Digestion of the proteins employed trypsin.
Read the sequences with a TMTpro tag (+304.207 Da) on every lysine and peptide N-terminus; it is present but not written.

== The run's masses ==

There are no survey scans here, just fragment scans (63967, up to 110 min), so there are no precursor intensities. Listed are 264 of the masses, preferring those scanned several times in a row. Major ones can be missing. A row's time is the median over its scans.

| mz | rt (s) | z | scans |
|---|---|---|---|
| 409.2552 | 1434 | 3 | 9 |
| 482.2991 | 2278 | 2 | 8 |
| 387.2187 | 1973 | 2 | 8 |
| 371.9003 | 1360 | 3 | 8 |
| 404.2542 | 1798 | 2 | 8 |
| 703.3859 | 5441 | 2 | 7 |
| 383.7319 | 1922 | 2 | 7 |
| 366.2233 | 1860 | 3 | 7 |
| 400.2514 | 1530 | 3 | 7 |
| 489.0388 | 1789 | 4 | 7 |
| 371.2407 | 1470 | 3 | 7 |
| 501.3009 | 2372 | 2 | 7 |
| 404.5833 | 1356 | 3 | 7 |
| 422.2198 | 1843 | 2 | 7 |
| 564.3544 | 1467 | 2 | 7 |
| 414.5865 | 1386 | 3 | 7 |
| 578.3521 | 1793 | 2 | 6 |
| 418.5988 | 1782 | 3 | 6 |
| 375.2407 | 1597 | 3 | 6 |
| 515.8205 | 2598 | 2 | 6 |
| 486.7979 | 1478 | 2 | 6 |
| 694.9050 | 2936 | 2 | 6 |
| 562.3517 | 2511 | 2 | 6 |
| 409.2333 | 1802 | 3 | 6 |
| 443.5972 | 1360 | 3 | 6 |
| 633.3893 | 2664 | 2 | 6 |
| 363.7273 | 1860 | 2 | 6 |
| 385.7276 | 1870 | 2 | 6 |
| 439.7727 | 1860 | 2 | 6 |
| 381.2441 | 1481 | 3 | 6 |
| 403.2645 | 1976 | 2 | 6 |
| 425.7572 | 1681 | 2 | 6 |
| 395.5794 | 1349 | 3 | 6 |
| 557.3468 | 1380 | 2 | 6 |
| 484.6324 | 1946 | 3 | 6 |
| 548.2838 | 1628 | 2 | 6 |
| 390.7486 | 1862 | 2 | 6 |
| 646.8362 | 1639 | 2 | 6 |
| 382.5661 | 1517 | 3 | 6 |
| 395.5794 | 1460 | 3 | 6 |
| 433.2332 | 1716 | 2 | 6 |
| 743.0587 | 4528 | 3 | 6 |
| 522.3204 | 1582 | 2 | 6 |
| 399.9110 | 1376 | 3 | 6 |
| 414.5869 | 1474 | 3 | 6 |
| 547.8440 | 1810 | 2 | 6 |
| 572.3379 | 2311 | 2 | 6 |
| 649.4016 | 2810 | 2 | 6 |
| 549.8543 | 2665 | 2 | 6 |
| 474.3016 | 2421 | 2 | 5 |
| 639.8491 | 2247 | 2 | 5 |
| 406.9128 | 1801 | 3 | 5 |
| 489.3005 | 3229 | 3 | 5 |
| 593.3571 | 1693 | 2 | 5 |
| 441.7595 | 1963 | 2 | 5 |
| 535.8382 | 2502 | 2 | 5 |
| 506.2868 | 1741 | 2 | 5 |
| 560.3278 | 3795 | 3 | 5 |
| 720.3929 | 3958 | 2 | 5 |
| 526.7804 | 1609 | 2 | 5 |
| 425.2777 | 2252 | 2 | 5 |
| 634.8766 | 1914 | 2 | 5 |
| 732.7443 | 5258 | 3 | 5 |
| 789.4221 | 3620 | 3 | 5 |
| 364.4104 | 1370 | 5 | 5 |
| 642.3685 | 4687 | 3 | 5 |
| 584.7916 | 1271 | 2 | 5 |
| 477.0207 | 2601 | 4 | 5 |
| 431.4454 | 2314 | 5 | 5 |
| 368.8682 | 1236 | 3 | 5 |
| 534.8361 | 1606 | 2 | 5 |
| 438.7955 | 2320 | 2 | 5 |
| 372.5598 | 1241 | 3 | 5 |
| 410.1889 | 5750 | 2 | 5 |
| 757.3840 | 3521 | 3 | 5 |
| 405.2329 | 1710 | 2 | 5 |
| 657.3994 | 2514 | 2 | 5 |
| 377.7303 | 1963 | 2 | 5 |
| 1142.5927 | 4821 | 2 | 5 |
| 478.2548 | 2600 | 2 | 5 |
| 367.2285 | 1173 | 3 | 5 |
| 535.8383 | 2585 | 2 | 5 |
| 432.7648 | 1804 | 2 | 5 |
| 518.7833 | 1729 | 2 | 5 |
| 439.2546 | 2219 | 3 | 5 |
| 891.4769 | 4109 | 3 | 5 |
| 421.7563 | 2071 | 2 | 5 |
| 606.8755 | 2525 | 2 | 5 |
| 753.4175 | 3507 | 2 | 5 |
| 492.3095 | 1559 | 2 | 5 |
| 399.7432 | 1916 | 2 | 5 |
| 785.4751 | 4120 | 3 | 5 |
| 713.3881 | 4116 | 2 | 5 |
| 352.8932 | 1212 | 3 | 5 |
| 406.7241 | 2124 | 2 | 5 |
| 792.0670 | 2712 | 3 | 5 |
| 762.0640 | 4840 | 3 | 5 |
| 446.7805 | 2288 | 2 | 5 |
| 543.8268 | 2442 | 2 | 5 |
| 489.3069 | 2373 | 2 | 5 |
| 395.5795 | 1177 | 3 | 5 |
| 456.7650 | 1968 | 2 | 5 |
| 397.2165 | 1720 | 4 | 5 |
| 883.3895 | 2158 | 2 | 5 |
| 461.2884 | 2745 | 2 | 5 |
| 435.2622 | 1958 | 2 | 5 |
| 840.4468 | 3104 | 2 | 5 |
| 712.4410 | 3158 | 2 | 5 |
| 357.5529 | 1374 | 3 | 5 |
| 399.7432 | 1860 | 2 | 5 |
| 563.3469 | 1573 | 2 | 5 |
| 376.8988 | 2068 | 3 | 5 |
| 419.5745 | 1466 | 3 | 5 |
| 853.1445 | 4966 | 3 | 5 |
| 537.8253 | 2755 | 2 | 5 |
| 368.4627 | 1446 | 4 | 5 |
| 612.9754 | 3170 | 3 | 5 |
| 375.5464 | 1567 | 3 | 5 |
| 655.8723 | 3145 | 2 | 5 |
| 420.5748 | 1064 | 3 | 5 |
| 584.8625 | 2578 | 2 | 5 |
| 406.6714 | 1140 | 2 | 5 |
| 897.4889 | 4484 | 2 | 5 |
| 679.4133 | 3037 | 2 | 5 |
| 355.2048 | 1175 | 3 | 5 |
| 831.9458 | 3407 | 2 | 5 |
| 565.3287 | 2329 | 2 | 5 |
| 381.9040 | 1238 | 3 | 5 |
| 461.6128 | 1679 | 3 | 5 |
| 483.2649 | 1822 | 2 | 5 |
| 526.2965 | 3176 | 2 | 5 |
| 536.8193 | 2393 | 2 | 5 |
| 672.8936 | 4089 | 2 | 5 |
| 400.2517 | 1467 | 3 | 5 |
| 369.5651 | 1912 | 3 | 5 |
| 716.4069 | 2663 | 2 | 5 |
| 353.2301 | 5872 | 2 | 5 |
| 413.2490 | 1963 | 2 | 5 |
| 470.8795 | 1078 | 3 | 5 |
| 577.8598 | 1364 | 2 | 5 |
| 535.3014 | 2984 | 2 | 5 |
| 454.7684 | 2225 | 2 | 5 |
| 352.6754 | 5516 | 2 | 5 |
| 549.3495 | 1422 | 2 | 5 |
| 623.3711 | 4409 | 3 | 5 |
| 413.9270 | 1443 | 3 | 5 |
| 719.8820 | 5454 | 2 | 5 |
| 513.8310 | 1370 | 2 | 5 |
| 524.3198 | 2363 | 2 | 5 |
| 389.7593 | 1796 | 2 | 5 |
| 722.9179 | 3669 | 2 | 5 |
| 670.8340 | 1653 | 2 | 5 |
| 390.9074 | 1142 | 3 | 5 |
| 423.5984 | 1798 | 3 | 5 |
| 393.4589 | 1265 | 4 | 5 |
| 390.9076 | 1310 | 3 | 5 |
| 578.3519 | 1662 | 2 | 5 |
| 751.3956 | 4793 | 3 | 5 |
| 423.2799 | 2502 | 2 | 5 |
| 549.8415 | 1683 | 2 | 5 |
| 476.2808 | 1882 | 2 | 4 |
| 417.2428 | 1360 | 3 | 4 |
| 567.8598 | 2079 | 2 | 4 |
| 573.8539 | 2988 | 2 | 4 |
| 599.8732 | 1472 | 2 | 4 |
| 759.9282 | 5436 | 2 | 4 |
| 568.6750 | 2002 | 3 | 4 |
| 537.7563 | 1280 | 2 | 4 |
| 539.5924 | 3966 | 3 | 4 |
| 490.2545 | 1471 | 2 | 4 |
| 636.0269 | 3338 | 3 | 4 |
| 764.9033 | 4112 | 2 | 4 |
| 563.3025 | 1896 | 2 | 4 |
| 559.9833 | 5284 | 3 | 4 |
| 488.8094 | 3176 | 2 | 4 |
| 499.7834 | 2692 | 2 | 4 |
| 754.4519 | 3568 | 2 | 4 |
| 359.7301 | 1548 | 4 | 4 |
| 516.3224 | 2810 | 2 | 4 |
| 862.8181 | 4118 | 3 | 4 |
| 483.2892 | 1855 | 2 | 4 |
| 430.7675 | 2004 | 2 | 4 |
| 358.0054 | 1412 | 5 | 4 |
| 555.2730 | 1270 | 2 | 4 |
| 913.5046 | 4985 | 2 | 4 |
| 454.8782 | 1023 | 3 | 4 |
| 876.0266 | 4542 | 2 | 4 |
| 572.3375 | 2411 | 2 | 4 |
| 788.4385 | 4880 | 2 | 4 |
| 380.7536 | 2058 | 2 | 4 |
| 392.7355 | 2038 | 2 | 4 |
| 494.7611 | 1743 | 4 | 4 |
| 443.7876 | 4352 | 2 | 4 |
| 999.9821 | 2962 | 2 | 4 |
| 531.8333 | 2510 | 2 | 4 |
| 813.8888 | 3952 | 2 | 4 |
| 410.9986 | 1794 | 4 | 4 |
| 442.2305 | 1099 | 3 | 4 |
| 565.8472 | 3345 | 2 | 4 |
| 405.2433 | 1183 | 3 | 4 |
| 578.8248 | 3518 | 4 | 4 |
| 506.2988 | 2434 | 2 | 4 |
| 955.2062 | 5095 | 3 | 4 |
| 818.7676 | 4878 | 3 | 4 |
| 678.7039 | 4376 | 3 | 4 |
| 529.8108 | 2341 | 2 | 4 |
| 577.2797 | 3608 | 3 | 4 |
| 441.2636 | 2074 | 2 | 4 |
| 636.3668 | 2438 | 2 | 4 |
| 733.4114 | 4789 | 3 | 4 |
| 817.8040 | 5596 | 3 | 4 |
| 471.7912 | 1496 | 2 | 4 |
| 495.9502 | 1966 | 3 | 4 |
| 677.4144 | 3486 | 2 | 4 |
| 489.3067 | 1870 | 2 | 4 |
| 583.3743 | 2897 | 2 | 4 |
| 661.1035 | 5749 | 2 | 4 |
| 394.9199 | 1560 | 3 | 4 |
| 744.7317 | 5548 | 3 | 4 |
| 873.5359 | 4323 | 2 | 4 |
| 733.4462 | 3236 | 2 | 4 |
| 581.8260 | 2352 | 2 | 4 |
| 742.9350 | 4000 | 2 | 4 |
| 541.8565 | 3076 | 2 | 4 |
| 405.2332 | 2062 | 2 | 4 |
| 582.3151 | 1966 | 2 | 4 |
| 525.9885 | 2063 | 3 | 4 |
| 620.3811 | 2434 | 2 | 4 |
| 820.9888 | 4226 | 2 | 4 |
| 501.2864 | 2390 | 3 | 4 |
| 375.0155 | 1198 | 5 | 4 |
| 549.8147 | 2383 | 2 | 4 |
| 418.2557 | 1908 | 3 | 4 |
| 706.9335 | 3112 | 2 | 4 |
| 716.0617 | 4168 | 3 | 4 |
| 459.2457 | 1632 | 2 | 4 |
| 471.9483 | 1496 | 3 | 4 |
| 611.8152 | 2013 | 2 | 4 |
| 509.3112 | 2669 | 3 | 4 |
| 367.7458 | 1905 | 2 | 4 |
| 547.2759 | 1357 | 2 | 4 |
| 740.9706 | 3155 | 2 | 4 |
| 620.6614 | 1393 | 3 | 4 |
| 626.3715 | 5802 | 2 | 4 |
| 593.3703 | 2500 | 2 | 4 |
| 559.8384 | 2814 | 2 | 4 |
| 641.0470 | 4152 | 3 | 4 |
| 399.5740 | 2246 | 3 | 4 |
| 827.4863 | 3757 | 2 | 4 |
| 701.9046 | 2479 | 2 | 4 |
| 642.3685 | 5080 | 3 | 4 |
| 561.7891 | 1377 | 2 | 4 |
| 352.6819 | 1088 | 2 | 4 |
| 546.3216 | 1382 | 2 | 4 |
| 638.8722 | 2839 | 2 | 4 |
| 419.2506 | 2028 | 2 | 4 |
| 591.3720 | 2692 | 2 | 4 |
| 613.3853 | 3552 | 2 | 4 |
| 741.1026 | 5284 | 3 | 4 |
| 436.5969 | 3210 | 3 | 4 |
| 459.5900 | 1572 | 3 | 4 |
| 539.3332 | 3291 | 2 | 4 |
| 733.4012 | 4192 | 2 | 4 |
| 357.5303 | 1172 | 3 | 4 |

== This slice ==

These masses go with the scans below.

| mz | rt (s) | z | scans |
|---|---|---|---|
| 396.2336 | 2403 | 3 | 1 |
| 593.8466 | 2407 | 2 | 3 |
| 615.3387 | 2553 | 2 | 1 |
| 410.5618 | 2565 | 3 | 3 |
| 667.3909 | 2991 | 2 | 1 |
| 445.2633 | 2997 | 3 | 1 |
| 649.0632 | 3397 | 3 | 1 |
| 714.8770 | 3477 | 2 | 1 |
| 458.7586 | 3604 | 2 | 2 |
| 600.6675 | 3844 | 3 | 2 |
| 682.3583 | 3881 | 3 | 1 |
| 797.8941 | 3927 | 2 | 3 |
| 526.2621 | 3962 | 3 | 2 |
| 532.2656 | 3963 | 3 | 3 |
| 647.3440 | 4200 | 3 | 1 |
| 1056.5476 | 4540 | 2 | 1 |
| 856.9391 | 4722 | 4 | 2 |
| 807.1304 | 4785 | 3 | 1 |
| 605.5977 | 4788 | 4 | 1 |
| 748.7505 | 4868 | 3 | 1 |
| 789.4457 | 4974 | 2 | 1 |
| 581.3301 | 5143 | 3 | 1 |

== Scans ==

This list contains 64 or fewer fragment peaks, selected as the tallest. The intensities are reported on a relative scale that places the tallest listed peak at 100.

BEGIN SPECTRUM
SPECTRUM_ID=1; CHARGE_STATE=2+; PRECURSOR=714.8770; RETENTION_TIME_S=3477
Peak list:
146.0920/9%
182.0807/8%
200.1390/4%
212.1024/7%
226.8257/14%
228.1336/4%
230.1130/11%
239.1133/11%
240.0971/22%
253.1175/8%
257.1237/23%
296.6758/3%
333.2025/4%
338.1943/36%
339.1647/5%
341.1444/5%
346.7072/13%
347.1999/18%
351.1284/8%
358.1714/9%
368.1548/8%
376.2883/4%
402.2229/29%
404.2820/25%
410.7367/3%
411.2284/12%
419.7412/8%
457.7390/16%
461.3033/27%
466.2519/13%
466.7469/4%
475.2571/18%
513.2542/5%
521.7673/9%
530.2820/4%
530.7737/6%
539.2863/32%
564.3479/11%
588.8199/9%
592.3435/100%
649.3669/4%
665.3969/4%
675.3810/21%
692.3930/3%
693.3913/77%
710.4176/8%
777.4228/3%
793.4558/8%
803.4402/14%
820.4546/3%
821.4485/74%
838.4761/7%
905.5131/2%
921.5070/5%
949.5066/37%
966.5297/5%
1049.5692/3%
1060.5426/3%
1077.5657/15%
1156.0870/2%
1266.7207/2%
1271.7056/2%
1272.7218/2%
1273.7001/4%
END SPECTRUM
Fragment ions: 182.0807 = y1 | 200.1390 = internal-QV-CO | 212.1024 = internal-TQ-H2O | 228.1336 = internal-QV | 230.1130 = internal-TQ | 253.1175 = y2 | 257.1237 = internal-QQ | 358.1714 = internal-TQQ | 376.2883 = a1 | 404.2820 = b1 | 461.3033 = b2 | 564.3479 = a3 | 592.3435 = b3 | 665.3969 = a4 | 675.3810 = b4-H2O | 693.3913 = b4 | 793.4558 = a5 | 803.4402 = b5-H2O | 821.4485 = b5 | 921.5070 = a6 | 949.5066 = b6 | 1049.5692 = a7 | 1060.5426 = b7-NH3 | 1077.5657 = b7
Rank 1: VGMTQQQVAY [99%]

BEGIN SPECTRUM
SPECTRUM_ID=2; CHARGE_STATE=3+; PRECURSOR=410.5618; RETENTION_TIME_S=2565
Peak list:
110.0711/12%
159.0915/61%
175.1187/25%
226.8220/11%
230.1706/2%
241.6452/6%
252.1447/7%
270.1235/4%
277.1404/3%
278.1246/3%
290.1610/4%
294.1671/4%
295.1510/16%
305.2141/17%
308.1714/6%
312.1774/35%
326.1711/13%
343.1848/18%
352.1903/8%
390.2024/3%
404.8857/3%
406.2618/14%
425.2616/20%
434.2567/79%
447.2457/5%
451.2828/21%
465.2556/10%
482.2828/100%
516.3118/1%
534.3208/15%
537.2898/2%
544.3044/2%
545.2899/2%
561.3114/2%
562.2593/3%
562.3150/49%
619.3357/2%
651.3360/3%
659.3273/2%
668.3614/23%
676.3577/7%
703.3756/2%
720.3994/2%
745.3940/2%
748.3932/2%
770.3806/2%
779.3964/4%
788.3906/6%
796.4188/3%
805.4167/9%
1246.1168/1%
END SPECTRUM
Fragment ions: 110.0711 = imm H | 159.0915 = imm W | 175.1187 = y1 | 241.6452 = y4 2+ | 294.1671 = y2-H2O | 295.1510 = y2-NH3 | 305.2141 = whole tag | 308.1714 = internal-GIH | 312.1774 = y2 | 326.1711 = y5-NH3 2+ | 390.2024 = y6-NH3 2+ | 404.8857 = precursor-NH3 3+ | 406.2618 = a1 | 425.2616 = y3 | 434.2567 = b1 | 465.2556 = y4-NH3 | 482.2828 = y4 | 534.3208 = a2 | 544.3044 = b2-H2O | 545.2899 = b2-NH3 | 562.3150 = b2 | 651.3360 = y5-NH3 | 668.3614 = y5 | 720.3994 = a3 | 748.3932 = b3 | 779.3964 = y6-NH3 | 788.3906 = b4-NH3 | 796.4188 = y6 | 805.4167 = b4
Rank 1: EQWGIHR [99%]

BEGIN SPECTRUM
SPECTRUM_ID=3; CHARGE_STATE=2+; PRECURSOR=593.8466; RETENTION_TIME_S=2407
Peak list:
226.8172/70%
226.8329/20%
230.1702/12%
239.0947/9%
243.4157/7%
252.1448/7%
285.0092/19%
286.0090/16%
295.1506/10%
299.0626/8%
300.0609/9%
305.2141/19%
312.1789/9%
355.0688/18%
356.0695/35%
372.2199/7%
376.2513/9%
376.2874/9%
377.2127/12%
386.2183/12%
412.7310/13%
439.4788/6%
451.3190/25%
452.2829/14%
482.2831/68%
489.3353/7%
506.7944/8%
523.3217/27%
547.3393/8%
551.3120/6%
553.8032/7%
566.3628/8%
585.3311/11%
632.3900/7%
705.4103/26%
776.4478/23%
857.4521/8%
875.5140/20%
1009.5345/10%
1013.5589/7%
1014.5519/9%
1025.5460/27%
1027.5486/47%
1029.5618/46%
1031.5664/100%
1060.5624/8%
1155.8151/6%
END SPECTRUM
Fragment ions: 295.1506 = y2-NH3 | 305.2141 = whole tag | 312.1789 = y2 | 376.2513 = b1 | 482.2831 = y4 | 489.3353 = b2 | 506.7944 = b7 2+ | 585.3311 = precursor-NH3 2+ | 705.4103 = b4 | 776.4478 = b5 | 875.5140 = b6
Rank 1: ALTDAVHR [98%]

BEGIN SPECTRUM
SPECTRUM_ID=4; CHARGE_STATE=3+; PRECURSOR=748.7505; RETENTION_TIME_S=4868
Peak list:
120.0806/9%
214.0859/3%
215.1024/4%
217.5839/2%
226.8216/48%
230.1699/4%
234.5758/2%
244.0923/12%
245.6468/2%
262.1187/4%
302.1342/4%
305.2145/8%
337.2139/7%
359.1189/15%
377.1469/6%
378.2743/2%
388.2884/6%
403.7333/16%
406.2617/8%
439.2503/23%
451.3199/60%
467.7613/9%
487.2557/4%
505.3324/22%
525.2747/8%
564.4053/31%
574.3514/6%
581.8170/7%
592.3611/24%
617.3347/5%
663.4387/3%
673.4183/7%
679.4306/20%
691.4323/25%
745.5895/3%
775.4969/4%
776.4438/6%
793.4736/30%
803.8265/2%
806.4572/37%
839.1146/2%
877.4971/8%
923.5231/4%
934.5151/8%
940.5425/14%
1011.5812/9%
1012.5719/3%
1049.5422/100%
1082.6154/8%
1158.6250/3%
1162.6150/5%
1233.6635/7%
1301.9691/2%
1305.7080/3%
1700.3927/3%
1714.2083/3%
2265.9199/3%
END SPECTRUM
Fragment ions: 120.0806 = imm F | 215.1024 = internal-VD | 244.0923 = internal-DAG | 262.1187 = internal-FN | 302.1342 = internal-SVD | 305.2145 = whole tag | 359.1189 = internal-DAGD | 377.1469 = internal-FND | 406.2617 = b1 | 451.3199 = y1 | 505.3324 = b2 | 564.4053 = y2 | 574.3514 = b3-H2O | 592.3611 = b3 | 663.4387 = a4 | 673.4183 = b4-H2O | 679.4306 = y3 | 691.4323 = b4 | 776.4438 = y4-NH3 | 793.4736 = y4 | 806.4572 = b5 | 877.4971 = b6 | 923.5231 = y5-NH3 | 934.5151 = b7 | 940.5425 = y5 | 1011.5812 = y6 | 1049.5422 = b8 | 1082.6154 = y7 | 1233.6635 = b10
Rank 1: TVSVDAGDIAAFNDLK [99%]

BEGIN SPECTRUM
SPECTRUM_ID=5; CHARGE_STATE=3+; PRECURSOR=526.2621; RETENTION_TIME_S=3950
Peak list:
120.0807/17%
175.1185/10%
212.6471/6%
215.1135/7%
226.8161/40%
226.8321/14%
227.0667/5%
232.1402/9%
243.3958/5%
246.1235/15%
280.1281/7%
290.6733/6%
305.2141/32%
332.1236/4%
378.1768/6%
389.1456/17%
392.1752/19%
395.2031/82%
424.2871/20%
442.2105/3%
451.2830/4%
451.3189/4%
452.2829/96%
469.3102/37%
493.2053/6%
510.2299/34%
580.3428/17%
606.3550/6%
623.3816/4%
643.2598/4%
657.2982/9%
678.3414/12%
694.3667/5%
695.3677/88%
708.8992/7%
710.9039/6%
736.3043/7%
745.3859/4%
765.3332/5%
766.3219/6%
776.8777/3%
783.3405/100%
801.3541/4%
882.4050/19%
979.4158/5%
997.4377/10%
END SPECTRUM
Fragment ions: 120.0807 = imm F | 175.1185 = y1 | 215.1135 = y2-NH3 | 232.1402 = y2 | 305.2141 = whole tag | 332.1236 = internal-S[Dehydrated]FD | 378.1768 = y3-NH3 | 389.1456 = internal-GS[Dehydrated]FD | 392.1752 = y7 2+ | 395.2031 = y3 | 424.2871 = a1 | 452.2829 = b1 | 493.2053 = y4-NH3 | 510.2299 = y4 | 580.3428 = b2 | 657.2982 = y5 | 678.3414 = b3-NH3 | 695.3677 = b3 | 765.3332 = y7-H2O | 766.3219 = y7-NH3 | 783.3405 = y7 | 882.4050 = y8 | 997.4377 = y9
Rank 1: FQDVGS[Dehydrated]FDYGR [90%]

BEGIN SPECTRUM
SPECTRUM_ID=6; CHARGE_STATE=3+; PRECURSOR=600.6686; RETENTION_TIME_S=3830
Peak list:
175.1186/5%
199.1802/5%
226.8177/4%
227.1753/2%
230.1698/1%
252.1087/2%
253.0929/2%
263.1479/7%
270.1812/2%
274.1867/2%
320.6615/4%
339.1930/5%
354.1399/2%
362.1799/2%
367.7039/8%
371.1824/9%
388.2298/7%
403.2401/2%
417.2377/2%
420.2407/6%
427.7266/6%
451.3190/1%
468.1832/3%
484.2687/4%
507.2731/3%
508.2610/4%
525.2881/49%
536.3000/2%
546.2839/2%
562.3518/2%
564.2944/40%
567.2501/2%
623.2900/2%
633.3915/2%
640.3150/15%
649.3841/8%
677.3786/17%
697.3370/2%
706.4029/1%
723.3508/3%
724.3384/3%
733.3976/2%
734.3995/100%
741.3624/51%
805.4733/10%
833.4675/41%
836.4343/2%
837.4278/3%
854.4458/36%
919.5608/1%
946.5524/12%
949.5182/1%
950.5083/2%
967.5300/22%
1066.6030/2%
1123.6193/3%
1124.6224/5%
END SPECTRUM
Fragment ions: 175.1186 = y1 | 199.1802 = internal-LI-CO | 227.1753 = internal-LI | 252.1087 = internal-HN | 253.0929 = internal-DH | 263.1479 = y4 2+ | 270.1812 = internal-LGV | 274.1867 = y2 | 320.6615 = y5 2+ | 354.1399 = internal-TDH | 362.1799 = y6-H2O 2+ | 371.1824 = y6 2+ | 388.2298 = y3 | 420.2407 = b1 | 427.7266 = y7 2+ | 468.1832 = internal-TDHN | 484.2687 = y8 2+ | 507.2731 = b2 | 508.2610 = y4-NH3 | 525.2881 = y4 | 536.3000 = a3 | 546.2839 = b3-H2O | 564.2944 = b3 | 623.2900 = y5-NH3 | 640.3150 = y5 | 649.3841 = a4 | 677.3786 = b4 | 706.4029 = a5 | 723.3508 = y6-H2O | 724.3384 = y6-NH3 | 734.3995 = b5 | 741.3624 = y6 | 805.4733 = a6 | 833.4675 = b6 | 836.4343 = y7-H2O | 837.4278 = y7-NH3 | 854.4458 = y7 | 946.5524 = b7 | 949.5182 = y8-H2O | 950.5083 = y8-NH3 | 967.5300 = y8 | 1066.6030 = y9 | 1123.6193 = y10 | 1124.6224 = y10 isotope
Rank 1: DSGLGVLITDHNVR [99%]

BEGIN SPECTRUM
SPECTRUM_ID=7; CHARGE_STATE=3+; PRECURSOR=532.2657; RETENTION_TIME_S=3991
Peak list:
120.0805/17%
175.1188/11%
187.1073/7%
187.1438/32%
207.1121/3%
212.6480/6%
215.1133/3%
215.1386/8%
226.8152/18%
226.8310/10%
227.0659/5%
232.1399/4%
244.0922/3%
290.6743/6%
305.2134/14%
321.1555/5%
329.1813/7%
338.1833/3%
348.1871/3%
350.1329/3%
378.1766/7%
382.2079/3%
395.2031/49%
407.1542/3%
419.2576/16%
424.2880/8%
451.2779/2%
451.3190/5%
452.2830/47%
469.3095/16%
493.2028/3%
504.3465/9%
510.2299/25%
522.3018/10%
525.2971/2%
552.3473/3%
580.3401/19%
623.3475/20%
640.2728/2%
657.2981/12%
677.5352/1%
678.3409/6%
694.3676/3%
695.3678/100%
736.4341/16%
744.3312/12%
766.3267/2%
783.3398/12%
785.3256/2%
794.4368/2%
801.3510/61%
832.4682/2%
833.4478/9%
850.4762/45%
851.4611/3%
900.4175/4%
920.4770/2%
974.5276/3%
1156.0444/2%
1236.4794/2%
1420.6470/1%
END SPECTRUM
Against scan 5, this peptide measures about 18.01 Da heavier. The peaks in common include scan 5's b1, b2, b3, y1, y2, y3, y4 and y5. Moved by the same mass: scan 5's y7 to 801.3510, y8 to 900.4175.
Fragment ions: 120.0805 = imm F | 175.1188 = y1 | 215.1133 = y2-NH3 | 232.1399 = y2 | 244.0922 = internal-QD | 305.2134 = whole tag | 350.1329 = internal-SFD | 378.1766 = y3-NH3 | 395.2031 = y3 | 407.1542 = internal-GSFD | 424.2880 = a1 | 452.2830 = b1 | 493.2028 = y4-NH3 | 510.2299 = y4 | 552.3473 = a2 | 580.3401 = b2 | 640.2728 = y5-NH3 | 657.2981 = y5 | 678.3409 = b3-NH3 | 695.3678 = b3 | 744.3312 = y6 | 783.3398 = y7-H2O | 794.4368 = b4 | 801.3510 = y7 | 833.4478 = b5-H2O | 851.4611 = b5 | 900.4175 = y8 | 920.4770 = b6-H2O
Rank 1: FQDVGSFDYGR [99%]

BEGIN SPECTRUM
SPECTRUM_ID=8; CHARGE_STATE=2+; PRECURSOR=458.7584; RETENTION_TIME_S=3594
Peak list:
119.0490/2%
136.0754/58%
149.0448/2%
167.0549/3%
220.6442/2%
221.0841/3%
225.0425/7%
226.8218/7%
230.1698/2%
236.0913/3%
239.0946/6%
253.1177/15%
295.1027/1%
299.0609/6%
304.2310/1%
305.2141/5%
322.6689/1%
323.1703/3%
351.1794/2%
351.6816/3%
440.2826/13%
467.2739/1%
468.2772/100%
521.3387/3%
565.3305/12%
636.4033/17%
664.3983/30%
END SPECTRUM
Fragment ions: nothing assigned
Rank 1: no reliable match

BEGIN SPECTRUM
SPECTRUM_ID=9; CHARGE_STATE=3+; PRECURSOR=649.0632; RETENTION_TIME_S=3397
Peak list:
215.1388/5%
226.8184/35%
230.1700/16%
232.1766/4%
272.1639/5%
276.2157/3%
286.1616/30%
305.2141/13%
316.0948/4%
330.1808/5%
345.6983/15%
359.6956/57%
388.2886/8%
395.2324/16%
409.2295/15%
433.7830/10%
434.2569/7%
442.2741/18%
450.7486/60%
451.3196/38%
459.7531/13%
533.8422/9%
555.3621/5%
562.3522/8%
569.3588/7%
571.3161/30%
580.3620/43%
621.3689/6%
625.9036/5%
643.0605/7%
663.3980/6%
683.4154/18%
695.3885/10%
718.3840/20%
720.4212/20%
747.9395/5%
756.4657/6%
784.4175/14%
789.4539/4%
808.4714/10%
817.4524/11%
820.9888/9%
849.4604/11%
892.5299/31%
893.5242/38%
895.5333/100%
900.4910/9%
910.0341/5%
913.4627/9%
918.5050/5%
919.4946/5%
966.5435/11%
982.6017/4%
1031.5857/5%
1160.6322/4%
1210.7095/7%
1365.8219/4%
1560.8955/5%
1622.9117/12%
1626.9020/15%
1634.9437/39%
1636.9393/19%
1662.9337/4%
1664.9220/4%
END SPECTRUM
Fragment ions: 305.2141 = whole tag | 433.7830 = b2 2+ | 434.2569 = b1 | 451.3196 = y1 | 533.8422 = b4 2+ | 562.3522 = y2-H2O | 569.3588 = b5 2+ | 580.3620 = y2 | 625.9036 = b6 2+ | 643.0605 = precursor-H2O 3+ | 683.4154 = b7 2+ | 695.3885 = y3 | 747.9395 = b8 2+ | 756.4657 = y8 2+ | 808.4714 = y4 | 966.5435 = y6 | 1365.8219 = b7
Rank 1: EKISALDEK [99%]
Probably co-isolated: HEFVTLEGM[Oxidation]EK (3+), giving 571.3161 = b2 | 718.3840 = b3 | 784.4175 = y4 | 817.4524 = b4 | 913.4627 = y5 | 918.5050 = b5 | 1031.5857 = b6 | 1160.6322 = b7

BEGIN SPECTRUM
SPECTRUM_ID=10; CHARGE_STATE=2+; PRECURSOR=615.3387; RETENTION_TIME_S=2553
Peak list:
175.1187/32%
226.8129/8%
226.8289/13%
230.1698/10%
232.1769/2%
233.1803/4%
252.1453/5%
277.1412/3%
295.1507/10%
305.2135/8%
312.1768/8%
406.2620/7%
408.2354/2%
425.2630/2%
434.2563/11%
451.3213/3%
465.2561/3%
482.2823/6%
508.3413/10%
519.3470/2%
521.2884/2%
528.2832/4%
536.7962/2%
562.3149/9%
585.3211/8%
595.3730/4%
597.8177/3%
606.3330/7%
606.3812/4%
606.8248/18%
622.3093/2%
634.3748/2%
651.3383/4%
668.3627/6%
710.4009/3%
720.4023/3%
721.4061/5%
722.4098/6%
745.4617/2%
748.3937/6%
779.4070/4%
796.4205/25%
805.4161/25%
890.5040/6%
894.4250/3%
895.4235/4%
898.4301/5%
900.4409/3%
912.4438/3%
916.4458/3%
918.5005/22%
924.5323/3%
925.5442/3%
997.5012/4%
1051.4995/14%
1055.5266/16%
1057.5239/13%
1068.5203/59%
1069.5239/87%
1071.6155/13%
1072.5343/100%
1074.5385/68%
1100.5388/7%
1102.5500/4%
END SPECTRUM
The same neutral mass as scan 2, at another charge and at about the same time. Recurring here: that scan's b3, b4, y1, y2, y3, y4, y5 and y6.
Fragment ions: 175.1187 = y1 | 295.1507 = y2-NH3 | 305.2135 = whole tag | 312.1768 = y2 | 406.2620 = a1 | 408.2354 = y3-NH3 | 425.2630 = y3 | 434.2563 = b1 | 465.2561 = y4-NH3 | 482.2823 = y4 | 528.2832 = b6 2+ | 562.3149 = b2 | 606.3330 = precursor-H2O 2+ | 606.8248 = precursor-NH3 2+ | 651.3383 = y5-NH3 | 668.3627 = y5 | 720.4023 = a3 | 748.3937 = b3 | 796.4205 = y6 | 805.4161 = b4 | 890.5040 = a5 | 918.5005 = b5
Rank 1: EQWGIHR [99%]

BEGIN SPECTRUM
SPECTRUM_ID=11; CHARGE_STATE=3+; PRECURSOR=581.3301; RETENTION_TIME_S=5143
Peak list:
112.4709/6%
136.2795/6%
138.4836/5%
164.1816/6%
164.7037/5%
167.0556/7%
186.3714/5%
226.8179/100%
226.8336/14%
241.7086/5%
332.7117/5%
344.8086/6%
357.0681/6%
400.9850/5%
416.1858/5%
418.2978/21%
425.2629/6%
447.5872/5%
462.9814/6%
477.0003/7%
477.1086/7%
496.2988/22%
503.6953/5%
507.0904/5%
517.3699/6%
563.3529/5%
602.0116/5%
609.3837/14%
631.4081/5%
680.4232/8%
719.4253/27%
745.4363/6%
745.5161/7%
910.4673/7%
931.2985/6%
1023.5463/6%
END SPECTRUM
Fragment ions: 418.2978 = b1 | 425.2629 = y3 | 496.2988 = y4 | 517.3699 = b2 | 609.3837 = y5 | 680.4232 = y6 | 719.4253 = b4 | 910.4673 = y8 | 1023.5463 = y9
Rank 1: IVSDLDDAIAHIR [99%]

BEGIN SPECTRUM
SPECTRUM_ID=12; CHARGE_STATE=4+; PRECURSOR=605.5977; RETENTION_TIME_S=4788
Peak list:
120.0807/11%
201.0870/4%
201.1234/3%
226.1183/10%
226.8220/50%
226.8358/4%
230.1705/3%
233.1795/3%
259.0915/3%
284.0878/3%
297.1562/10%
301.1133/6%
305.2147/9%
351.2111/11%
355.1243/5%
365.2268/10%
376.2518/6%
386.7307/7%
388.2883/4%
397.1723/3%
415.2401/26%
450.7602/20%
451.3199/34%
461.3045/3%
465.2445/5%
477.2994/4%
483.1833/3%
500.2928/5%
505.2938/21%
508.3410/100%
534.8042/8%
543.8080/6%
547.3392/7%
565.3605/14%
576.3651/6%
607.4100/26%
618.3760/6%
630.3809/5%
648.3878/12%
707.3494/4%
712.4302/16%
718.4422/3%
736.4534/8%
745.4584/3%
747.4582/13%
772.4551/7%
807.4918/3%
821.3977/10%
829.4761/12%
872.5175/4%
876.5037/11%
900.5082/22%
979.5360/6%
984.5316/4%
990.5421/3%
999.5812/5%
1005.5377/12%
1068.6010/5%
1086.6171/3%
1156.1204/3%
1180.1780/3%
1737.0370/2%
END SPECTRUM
Fragment ions: 201.0870 = internal-AE | 201.1234 = internal-SL | 226.1183 = internal-PAG | 297.1562 = internal-PAGA | 301.1133 = internal-QGD | 305.2147 = whole tag | 376.2518 = b1 | 451.3199 = y1 | 477.2994 = a2 | 505.2938 = b2 | 508.3410 = y2 | 576.3651 = a3 | 607.4100 = y3 | 718.4422 = y4-H2O | 736.4534 = y4 | 772.4551 = b5 | 807.4918 = y5 | 829.4761 = b6 | 872.5175 = a7 | 900.5082 = b7 | 979.5360 = y7 | 999.5812 = b8 | 1068.6010 = b9-H2O | 1086.6171 = b9
Rank 1: AEVPAGAVSLLQGDAEVGK [99%]

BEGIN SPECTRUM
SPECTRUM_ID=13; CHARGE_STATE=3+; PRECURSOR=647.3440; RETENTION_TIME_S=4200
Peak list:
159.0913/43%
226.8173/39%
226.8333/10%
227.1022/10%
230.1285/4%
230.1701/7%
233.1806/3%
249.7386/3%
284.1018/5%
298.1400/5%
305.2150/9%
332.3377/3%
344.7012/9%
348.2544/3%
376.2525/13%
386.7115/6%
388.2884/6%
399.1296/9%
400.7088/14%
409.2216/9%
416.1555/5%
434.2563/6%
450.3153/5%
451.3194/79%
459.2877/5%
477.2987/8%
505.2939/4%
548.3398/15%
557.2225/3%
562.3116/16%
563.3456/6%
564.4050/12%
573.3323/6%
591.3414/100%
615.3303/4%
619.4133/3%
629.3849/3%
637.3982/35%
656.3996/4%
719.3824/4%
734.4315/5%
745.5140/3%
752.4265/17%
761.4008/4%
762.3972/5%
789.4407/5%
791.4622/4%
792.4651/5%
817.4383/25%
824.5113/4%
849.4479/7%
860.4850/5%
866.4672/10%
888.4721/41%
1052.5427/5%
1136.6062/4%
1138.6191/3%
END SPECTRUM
Fragment ions: 159.0913 = imm W | 227.1022 = internal-PE | 298.1400 = internal-PEA | 305.2150 = whole tag | 348.2544 = a1 | 376.2525 = b1 | 416.1555 = internal-WND | 451.3194 = y1 | 459.2877 = b2-H2O | 477.2987 = b2 | 563.3456 = a3 | 573.3323 = b3-H2O | 591.3414 = b3 | 637.3982 = y2 | 752.4265 = y3 | 789.4407 = a5 | 817.4383 = b5 | 849.4479 = y4-NH3 | 866.4672 = y4 | 888.4721 = b6 | 1052.5427 = y5
Rank 1: ATNPEAWNDWK [99%]

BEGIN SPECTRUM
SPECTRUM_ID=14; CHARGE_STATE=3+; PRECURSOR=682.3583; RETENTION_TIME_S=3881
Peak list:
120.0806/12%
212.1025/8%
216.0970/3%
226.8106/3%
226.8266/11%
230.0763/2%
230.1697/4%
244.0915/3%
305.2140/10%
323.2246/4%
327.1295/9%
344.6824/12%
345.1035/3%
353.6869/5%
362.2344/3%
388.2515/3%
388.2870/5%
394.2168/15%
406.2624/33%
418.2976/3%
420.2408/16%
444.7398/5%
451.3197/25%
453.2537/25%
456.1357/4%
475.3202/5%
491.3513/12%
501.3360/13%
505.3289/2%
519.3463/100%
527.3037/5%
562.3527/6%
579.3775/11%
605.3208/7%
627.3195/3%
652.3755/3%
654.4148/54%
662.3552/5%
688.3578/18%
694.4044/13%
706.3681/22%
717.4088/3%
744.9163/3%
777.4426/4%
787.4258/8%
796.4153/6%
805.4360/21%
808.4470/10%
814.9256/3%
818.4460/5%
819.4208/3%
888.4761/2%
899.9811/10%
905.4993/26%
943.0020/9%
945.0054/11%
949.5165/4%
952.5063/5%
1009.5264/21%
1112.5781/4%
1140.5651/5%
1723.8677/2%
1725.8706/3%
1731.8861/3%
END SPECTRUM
Fragment ions: 120.0806 = imm F | 305.2140 = whole tag | 327.1295 = internal-PND | 420.2408 = b1 | 444.7398 = y5-NH3 2+ | 451.3197 = y1 | 453.2537 = y5 2+ | 562.3527 = y2-NH3 | 579.3775 = y2 | 605.3208 = b4 | 688.3578 = b5-H2O | 694.4044 = y3 | 706.3681 = b5 | 777.4426 = a6 | 787.4258 = b6-H2O | 805.4360 = b6 | 808.4470 = y4 | 888.4761 = y5-NH3 | 905.4993 = y5 | 952.5063 = b7 | 1009.5264 = b8 | 1112.5781 = a9 | 1140.5651 = b9
Rank 1: N[Deamidated]GGATVFGMPNDQK [99%]

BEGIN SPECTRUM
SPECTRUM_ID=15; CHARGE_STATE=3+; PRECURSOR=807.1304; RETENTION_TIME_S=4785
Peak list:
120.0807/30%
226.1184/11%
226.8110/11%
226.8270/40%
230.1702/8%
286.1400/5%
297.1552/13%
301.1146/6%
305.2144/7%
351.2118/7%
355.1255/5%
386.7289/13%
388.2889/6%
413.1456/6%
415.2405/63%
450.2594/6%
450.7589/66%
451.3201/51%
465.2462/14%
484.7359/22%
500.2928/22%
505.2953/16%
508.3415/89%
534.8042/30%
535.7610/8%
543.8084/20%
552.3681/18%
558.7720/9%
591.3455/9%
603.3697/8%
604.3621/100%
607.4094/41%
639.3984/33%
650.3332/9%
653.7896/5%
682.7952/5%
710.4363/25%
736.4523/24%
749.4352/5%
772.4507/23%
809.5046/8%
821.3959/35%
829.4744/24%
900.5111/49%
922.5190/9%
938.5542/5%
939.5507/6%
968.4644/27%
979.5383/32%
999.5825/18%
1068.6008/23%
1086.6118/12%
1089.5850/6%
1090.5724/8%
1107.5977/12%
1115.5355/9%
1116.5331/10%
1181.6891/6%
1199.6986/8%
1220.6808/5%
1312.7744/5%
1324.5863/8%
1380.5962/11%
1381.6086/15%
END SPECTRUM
Same neutral mass as scan 12, at another charge and at about the same time. Recurring here: scan 12's b7, b8, b9, y1, y2, y3, y4 and y7.
Fragment ions: 226.1184 = internal-PAG | 286.1400 = internal-EVG | 297.1552 = internal-PAGA | 301.1146 = internal-QGD | 305.2144 = whole tag | 451.3201 = y1 | 505.2953 = b2 | 508.3415 = y2 | 604.3621 = b3 | 607.4094 = y3 | 736.4523 = y4 | 772.4507 = b5 | 829.4744 = b6 | 900.5111 = b7 | 922.5190 = y6 | 979.5383 = y7 | 999.5825 = b8 | 1068.6008 = b9-H2O | 1086.6118 = b9 | 1089.5850 = y8-H2O | 1090.5724 = y8-NH3 | 1107.5977 = y8 | 1181.6891 = b10-H2O | 1199.6986 = b10 | 1220.6808 = y9 | 1312.7744 = b11
Rank 1: AEVPAGAVSLLQGDAEVGK [99%]

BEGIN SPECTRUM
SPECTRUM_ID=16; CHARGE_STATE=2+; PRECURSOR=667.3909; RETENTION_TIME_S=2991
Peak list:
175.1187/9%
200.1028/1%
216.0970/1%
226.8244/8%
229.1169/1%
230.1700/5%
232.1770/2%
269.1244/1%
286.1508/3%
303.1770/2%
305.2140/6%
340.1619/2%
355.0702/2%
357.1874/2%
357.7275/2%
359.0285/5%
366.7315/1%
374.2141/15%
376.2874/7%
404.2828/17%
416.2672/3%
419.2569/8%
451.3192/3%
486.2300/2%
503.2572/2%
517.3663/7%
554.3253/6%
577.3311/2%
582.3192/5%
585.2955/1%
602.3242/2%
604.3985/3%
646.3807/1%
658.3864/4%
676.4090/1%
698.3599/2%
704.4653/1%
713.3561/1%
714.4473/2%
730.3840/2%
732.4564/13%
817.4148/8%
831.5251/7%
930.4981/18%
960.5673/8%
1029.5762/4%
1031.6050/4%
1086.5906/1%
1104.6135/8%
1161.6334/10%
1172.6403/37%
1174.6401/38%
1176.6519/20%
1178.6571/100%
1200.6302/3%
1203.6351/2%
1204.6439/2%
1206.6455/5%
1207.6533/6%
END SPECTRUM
Fragment ions: 175.1187 = y1 | 286.1508 = y2-NH3 | 303.1770 = y2 | 305.2140 = whole tag | 357.1874 = y3-NH3 | 374.2141 = y3 | 376.2874 = a1 | 404.2828 = b1 | 486.2300 = y4-NH3 | 503.2572 = y4 | 517.3663 = b2 | 585.2955 = y5-NH3 | 602.3242 = y5 | 604.3985 = b3 | 658.3864 = precursor-H2O 2+ | 704.4653 = a4 | 713.3561 = y6-NH3 | 714.4473 = b4-H2O | 730.3840 = y6 | 732.4564 = b4 | 817.4148 = y7 | 831.5251 = b5 | 930.4981 = y8 | 960.5673 = b6 | 1031.6050 = b7
Rank 1: VISQVEAQR [99%]

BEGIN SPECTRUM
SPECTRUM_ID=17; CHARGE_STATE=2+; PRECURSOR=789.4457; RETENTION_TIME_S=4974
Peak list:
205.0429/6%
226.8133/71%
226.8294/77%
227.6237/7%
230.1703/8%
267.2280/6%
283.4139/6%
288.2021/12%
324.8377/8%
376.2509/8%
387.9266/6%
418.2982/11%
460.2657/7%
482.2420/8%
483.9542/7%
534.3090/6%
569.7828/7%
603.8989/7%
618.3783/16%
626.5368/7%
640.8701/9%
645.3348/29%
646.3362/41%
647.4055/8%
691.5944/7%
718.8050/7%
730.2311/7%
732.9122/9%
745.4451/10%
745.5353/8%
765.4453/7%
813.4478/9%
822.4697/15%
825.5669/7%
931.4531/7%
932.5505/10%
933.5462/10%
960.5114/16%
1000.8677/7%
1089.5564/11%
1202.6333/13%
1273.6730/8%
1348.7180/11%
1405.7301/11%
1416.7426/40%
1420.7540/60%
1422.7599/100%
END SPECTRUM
Fragment ions: 288.2021 = y2 | 376.2509 = b1 | 618.3783 = b3 | 765.4453 = b4 | 813.4478 = y7 | 822.4697 = b5 | 960.5114 = y8 | 1089.5564 = y9 | 1202.6333 = y10
Rank 1: ALEFGPIEELR [90%]

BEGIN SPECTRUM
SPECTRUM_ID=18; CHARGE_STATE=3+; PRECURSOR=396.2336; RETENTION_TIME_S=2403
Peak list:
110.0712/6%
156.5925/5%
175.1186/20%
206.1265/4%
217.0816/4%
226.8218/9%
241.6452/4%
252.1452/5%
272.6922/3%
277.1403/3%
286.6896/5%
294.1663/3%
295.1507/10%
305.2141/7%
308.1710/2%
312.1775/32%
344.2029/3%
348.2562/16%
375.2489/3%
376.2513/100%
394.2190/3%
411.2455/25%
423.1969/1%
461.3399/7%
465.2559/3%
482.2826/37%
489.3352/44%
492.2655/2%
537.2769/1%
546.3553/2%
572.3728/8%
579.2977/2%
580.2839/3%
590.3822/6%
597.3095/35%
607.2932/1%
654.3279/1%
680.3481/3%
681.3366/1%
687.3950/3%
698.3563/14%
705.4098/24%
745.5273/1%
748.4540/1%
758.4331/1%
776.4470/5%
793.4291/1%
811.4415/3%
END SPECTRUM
Same neutral mass as scan 3, at another charge and at about the same time. Recurring here: scan 3's b1, b2, b4, b5, y2 and y4.
Fragment ions: 110.0712 = imm H | 156.5925 = y2 2+ | 175.1186 = y1 | 206.1265 = y3 2+ | 217.0816 = internal-TD | 241.6452 = y4 2+ | 294.1663 = y2-H2O | 295.1507 = y2-NH3 | 305.2141 = whole tag | 308.1710 = internal-AVH | 312.1775 = y2 | 348.2562 = a1 | 376.2513 = b1 | 394.2190 = y3-NH3 | 411.2455 = y3 | 423.1969 = internal-DAVH | 461.3399 = a2 | 465.2559 = y4-NH3 | 482.2826 = y4 | 489.3352 = b2 | 572.3728 = b3-H2O | 579.2977 = y5-H2O | 580.2839 = y5-NH3 | 590.3822 = b3 | 597.3095 = y5 | 680.3481 = y6-H2O | 681.3366 = y6-NH3 | 687.3950 = b4-H2O | 698.3563 = y6 | 705.4098 = b4 | 748.4540 = a5 | 758.4331 = b5-H2O | 776.4470 = b5 | 793.4291 = y7-H2O | 811.4415 = y7
Rank 1: ALTDAVHR [99%]

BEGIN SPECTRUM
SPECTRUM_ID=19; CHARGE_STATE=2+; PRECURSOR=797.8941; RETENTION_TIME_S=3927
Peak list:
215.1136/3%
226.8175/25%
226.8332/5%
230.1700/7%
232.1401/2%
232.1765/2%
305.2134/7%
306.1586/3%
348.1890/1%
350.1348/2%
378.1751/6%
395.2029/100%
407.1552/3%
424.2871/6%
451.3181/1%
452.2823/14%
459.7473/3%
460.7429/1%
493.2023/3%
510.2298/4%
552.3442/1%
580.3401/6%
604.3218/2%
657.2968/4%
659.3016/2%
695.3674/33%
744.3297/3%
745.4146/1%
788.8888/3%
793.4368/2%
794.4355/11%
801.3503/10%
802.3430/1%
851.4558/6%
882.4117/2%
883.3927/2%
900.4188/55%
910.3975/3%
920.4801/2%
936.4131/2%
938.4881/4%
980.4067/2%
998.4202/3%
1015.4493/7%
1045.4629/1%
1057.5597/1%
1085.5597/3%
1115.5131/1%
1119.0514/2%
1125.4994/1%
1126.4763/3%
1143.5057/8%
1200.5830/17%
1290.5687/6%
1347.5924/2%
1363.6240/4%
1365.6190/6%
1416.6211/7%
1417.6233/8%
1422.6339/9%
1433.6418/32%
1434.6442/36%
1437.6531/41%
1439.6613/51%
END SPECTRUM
Same neutral mass as scan 7, at another charge. Shared peaks include that scan's b5, y2, y3, y4, y5, y6, y7 and y8.
Fragment ions: 215.1136 = y2-NH3 | 232.1401 = y2 | 305.2134 = whole tag | 350.1348 = internal-SFD | 378.1751 = y3-NH3 | 395.2029 = y3 | 407.1552 = internal-GSFD | 424.2871 = a1 | 452.2823 = b1 | 493.2023 = y4-NH3 | 510.2298 = y4 | 552.3442 = a2 | 580.3401 = b2 | 657.2968 = y5 | 695.3674 = b3 | 744.3297 = y6 | 788.8888 = precursor-H2O 2+ | 794.4355 = b4 | 801.3503 = y7 | 851.4558 = b5 | 882.4117 = y8-H2O | 883.3927 = y8-NH3 | 900.4188 = y8 | 920.4801 = b6-H2O | 938.4881 = b6 | 998.4202 = y9-NH3 | 1015.4493 = y9 | 1057.5597 = a7 | 1085.5597 = b7 | 1125.4994 = y10-H2O | 1126.4763 = y10-NH3 | 1143.5057 = y10 | 1200.5830 = b8
Rank 1: FQDVGSFDYGR [99%]

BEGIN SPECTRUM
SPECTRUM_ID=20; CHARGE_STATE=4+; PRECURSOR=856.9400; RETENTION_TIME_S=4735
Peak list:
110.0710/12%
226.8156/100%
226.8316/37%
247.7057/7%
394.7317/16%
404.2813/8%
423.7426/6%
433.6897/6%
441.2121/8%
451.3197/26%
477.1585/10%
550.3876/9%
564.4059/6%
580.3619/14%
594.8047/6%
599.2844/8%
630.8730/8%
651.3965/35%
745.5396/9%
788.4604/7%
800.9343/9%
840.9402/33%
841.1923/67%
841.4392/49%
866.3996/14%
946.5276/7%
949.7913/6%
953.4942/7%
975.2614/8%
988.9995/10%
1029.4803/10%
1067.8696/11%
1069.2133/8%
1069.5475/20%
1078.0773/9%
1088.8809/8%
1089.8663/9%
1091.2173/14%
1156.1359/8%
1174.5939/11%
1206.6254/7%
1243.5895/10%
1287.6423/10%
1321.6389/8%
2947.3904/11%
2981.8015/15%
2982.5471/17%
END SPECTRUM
Fragment ions: 110.0710 = imm H | 394.7317 = y4 2+ | 404.2813 = b1 | 451.3197 = y1 | 580.3619 = y2 | 594.8047 = y8-H2O 2+ | 651.3965 = y3 | 788.4604 = y4 | 800.9343 = b11 2+ | 840.9402 = precursor-CH4SO 4+ | 841.1923 = precursor-CH4SO 4+ isotope | 841.4392 = precursor-CH4SO 4+ 2nd isotope | 946.5276 = y6 | 953.4942 = b14 2+ | 988.9995 = b15 2+ | 1174.5939 = b18 2+ | 1206.6254 = y8
Rank 1: VEMVQIVRPEDSM[Oxidation]AALEEMTGHAEK [65%] or VEM[Oxidation]VQIVRPEDSMAALEEMTGHAEK [25%]
The doubt is over which residue is modified.

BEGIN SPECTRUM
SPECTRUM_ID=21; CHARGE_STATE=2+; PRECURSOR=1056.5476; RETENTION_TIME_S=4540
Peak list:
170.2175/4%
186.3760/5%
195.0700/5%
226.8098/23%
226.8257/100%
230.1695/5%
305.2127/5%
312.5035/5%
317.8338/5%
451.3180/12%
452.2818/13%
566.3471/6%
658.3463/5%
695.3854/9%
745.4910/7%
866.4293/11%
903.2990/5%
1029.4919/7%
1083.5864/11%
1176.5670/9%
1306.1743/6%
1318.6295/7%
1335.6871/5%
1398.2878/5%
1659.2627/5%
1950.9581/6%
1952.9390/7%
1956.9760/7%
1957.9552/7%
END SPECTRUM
Fragment ions: 305.2127 = whole tag | 451.3180 = y1 | 452.2818 = b1 | 566.3471 = y2 | 695.3854 = y3 | 866.4293 = b5 | 1029.4919 = b6 | 1083.5864 = y7 | 1176.5670 = b7 | 1318.6295 = b9
Rank 1: FNQGDYFAAVEDK [99%]

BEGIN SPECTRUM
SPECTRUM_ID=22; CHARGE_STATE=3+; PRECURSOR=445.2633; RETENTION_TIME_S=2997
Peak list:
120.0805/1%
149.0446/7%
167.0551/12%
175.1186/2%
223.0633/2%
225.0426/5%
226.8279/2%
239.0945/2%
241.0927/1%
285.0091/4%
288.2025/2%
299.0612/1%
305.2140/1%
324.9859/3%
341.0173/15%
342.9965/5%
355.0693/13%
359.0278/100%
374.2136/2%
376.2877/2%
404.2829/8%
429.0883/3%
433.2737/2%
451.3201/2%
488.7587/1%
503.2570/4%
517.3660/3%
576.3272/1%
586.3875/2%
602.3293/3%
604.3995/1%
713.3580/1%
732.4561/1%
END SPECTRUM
Same neutral mass as scan 16, at another charge and at about the same time. Recurring here: that scan's b1, b2, b3, b4, y1, y3, y4 and y5.
Fragment ions: 175.1186 = y1 | 305.2140 = whole tag | 374.2136 = y3 | 376.2877 = a1 | 404.2829 = b1 | 503.2570 = y4 | 517.3660 = b2 | 586.3875 = b3-H2O | 602.3293 = y5 | 604.3995 = b3 | 713.3580 = y6-NH3 | 732.4561 = b4
Rank 1: VISQVEAQR [90%]

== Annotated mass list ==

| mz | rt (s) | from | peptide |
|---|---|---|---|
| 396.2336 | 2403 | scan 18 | ALTDAVHR |
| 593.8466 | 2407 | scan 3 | ALTDAVHR |
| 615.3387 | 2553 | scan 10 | EQWGIHR |
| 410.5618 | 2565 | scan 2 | EQWGIHR |
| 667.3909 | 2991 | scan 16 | VISQVEAQR |
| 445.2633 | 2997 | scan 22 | VISQVEAQR |
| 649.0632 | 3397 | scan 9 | EKISALDEK |
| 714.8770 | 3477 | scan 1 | VGMTQQQVAY |
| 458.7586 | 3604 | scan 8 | unknown |
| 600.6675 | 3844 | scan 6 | DSGLGVLITDHNVR |
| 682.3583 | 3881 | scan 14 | N[Deamidated]GGATVFGMPNDQK |
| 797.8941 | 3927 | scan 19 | FQDVGSFDYGR |
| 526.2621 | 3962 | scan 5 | FQDVGS[Dehydrated]FDYGR |
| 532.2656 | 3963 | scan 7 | FQDVGSFDYGR |
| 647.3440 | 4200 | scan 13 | ATNPEAWNDWK |
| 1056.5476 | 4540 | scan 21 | FNQGDYFAAVEDK |
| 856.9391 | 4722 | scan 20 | VEMVQIVRPEDSM[Oxidation]AALEEMTGHAEK (site uncertain) |
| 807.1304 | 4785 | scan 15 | AEVPAGAVSLLQGDAEVGK |
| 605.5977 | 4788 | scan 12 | AEVPAGAVSLLQGDAEVGK |
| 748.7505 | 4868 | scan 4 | TVSVDAGDIAAFNDLK |
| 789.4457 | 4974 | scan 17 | ALEFGPIEELR |
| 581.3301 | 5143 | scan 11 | IVSDLDDAIAHIR |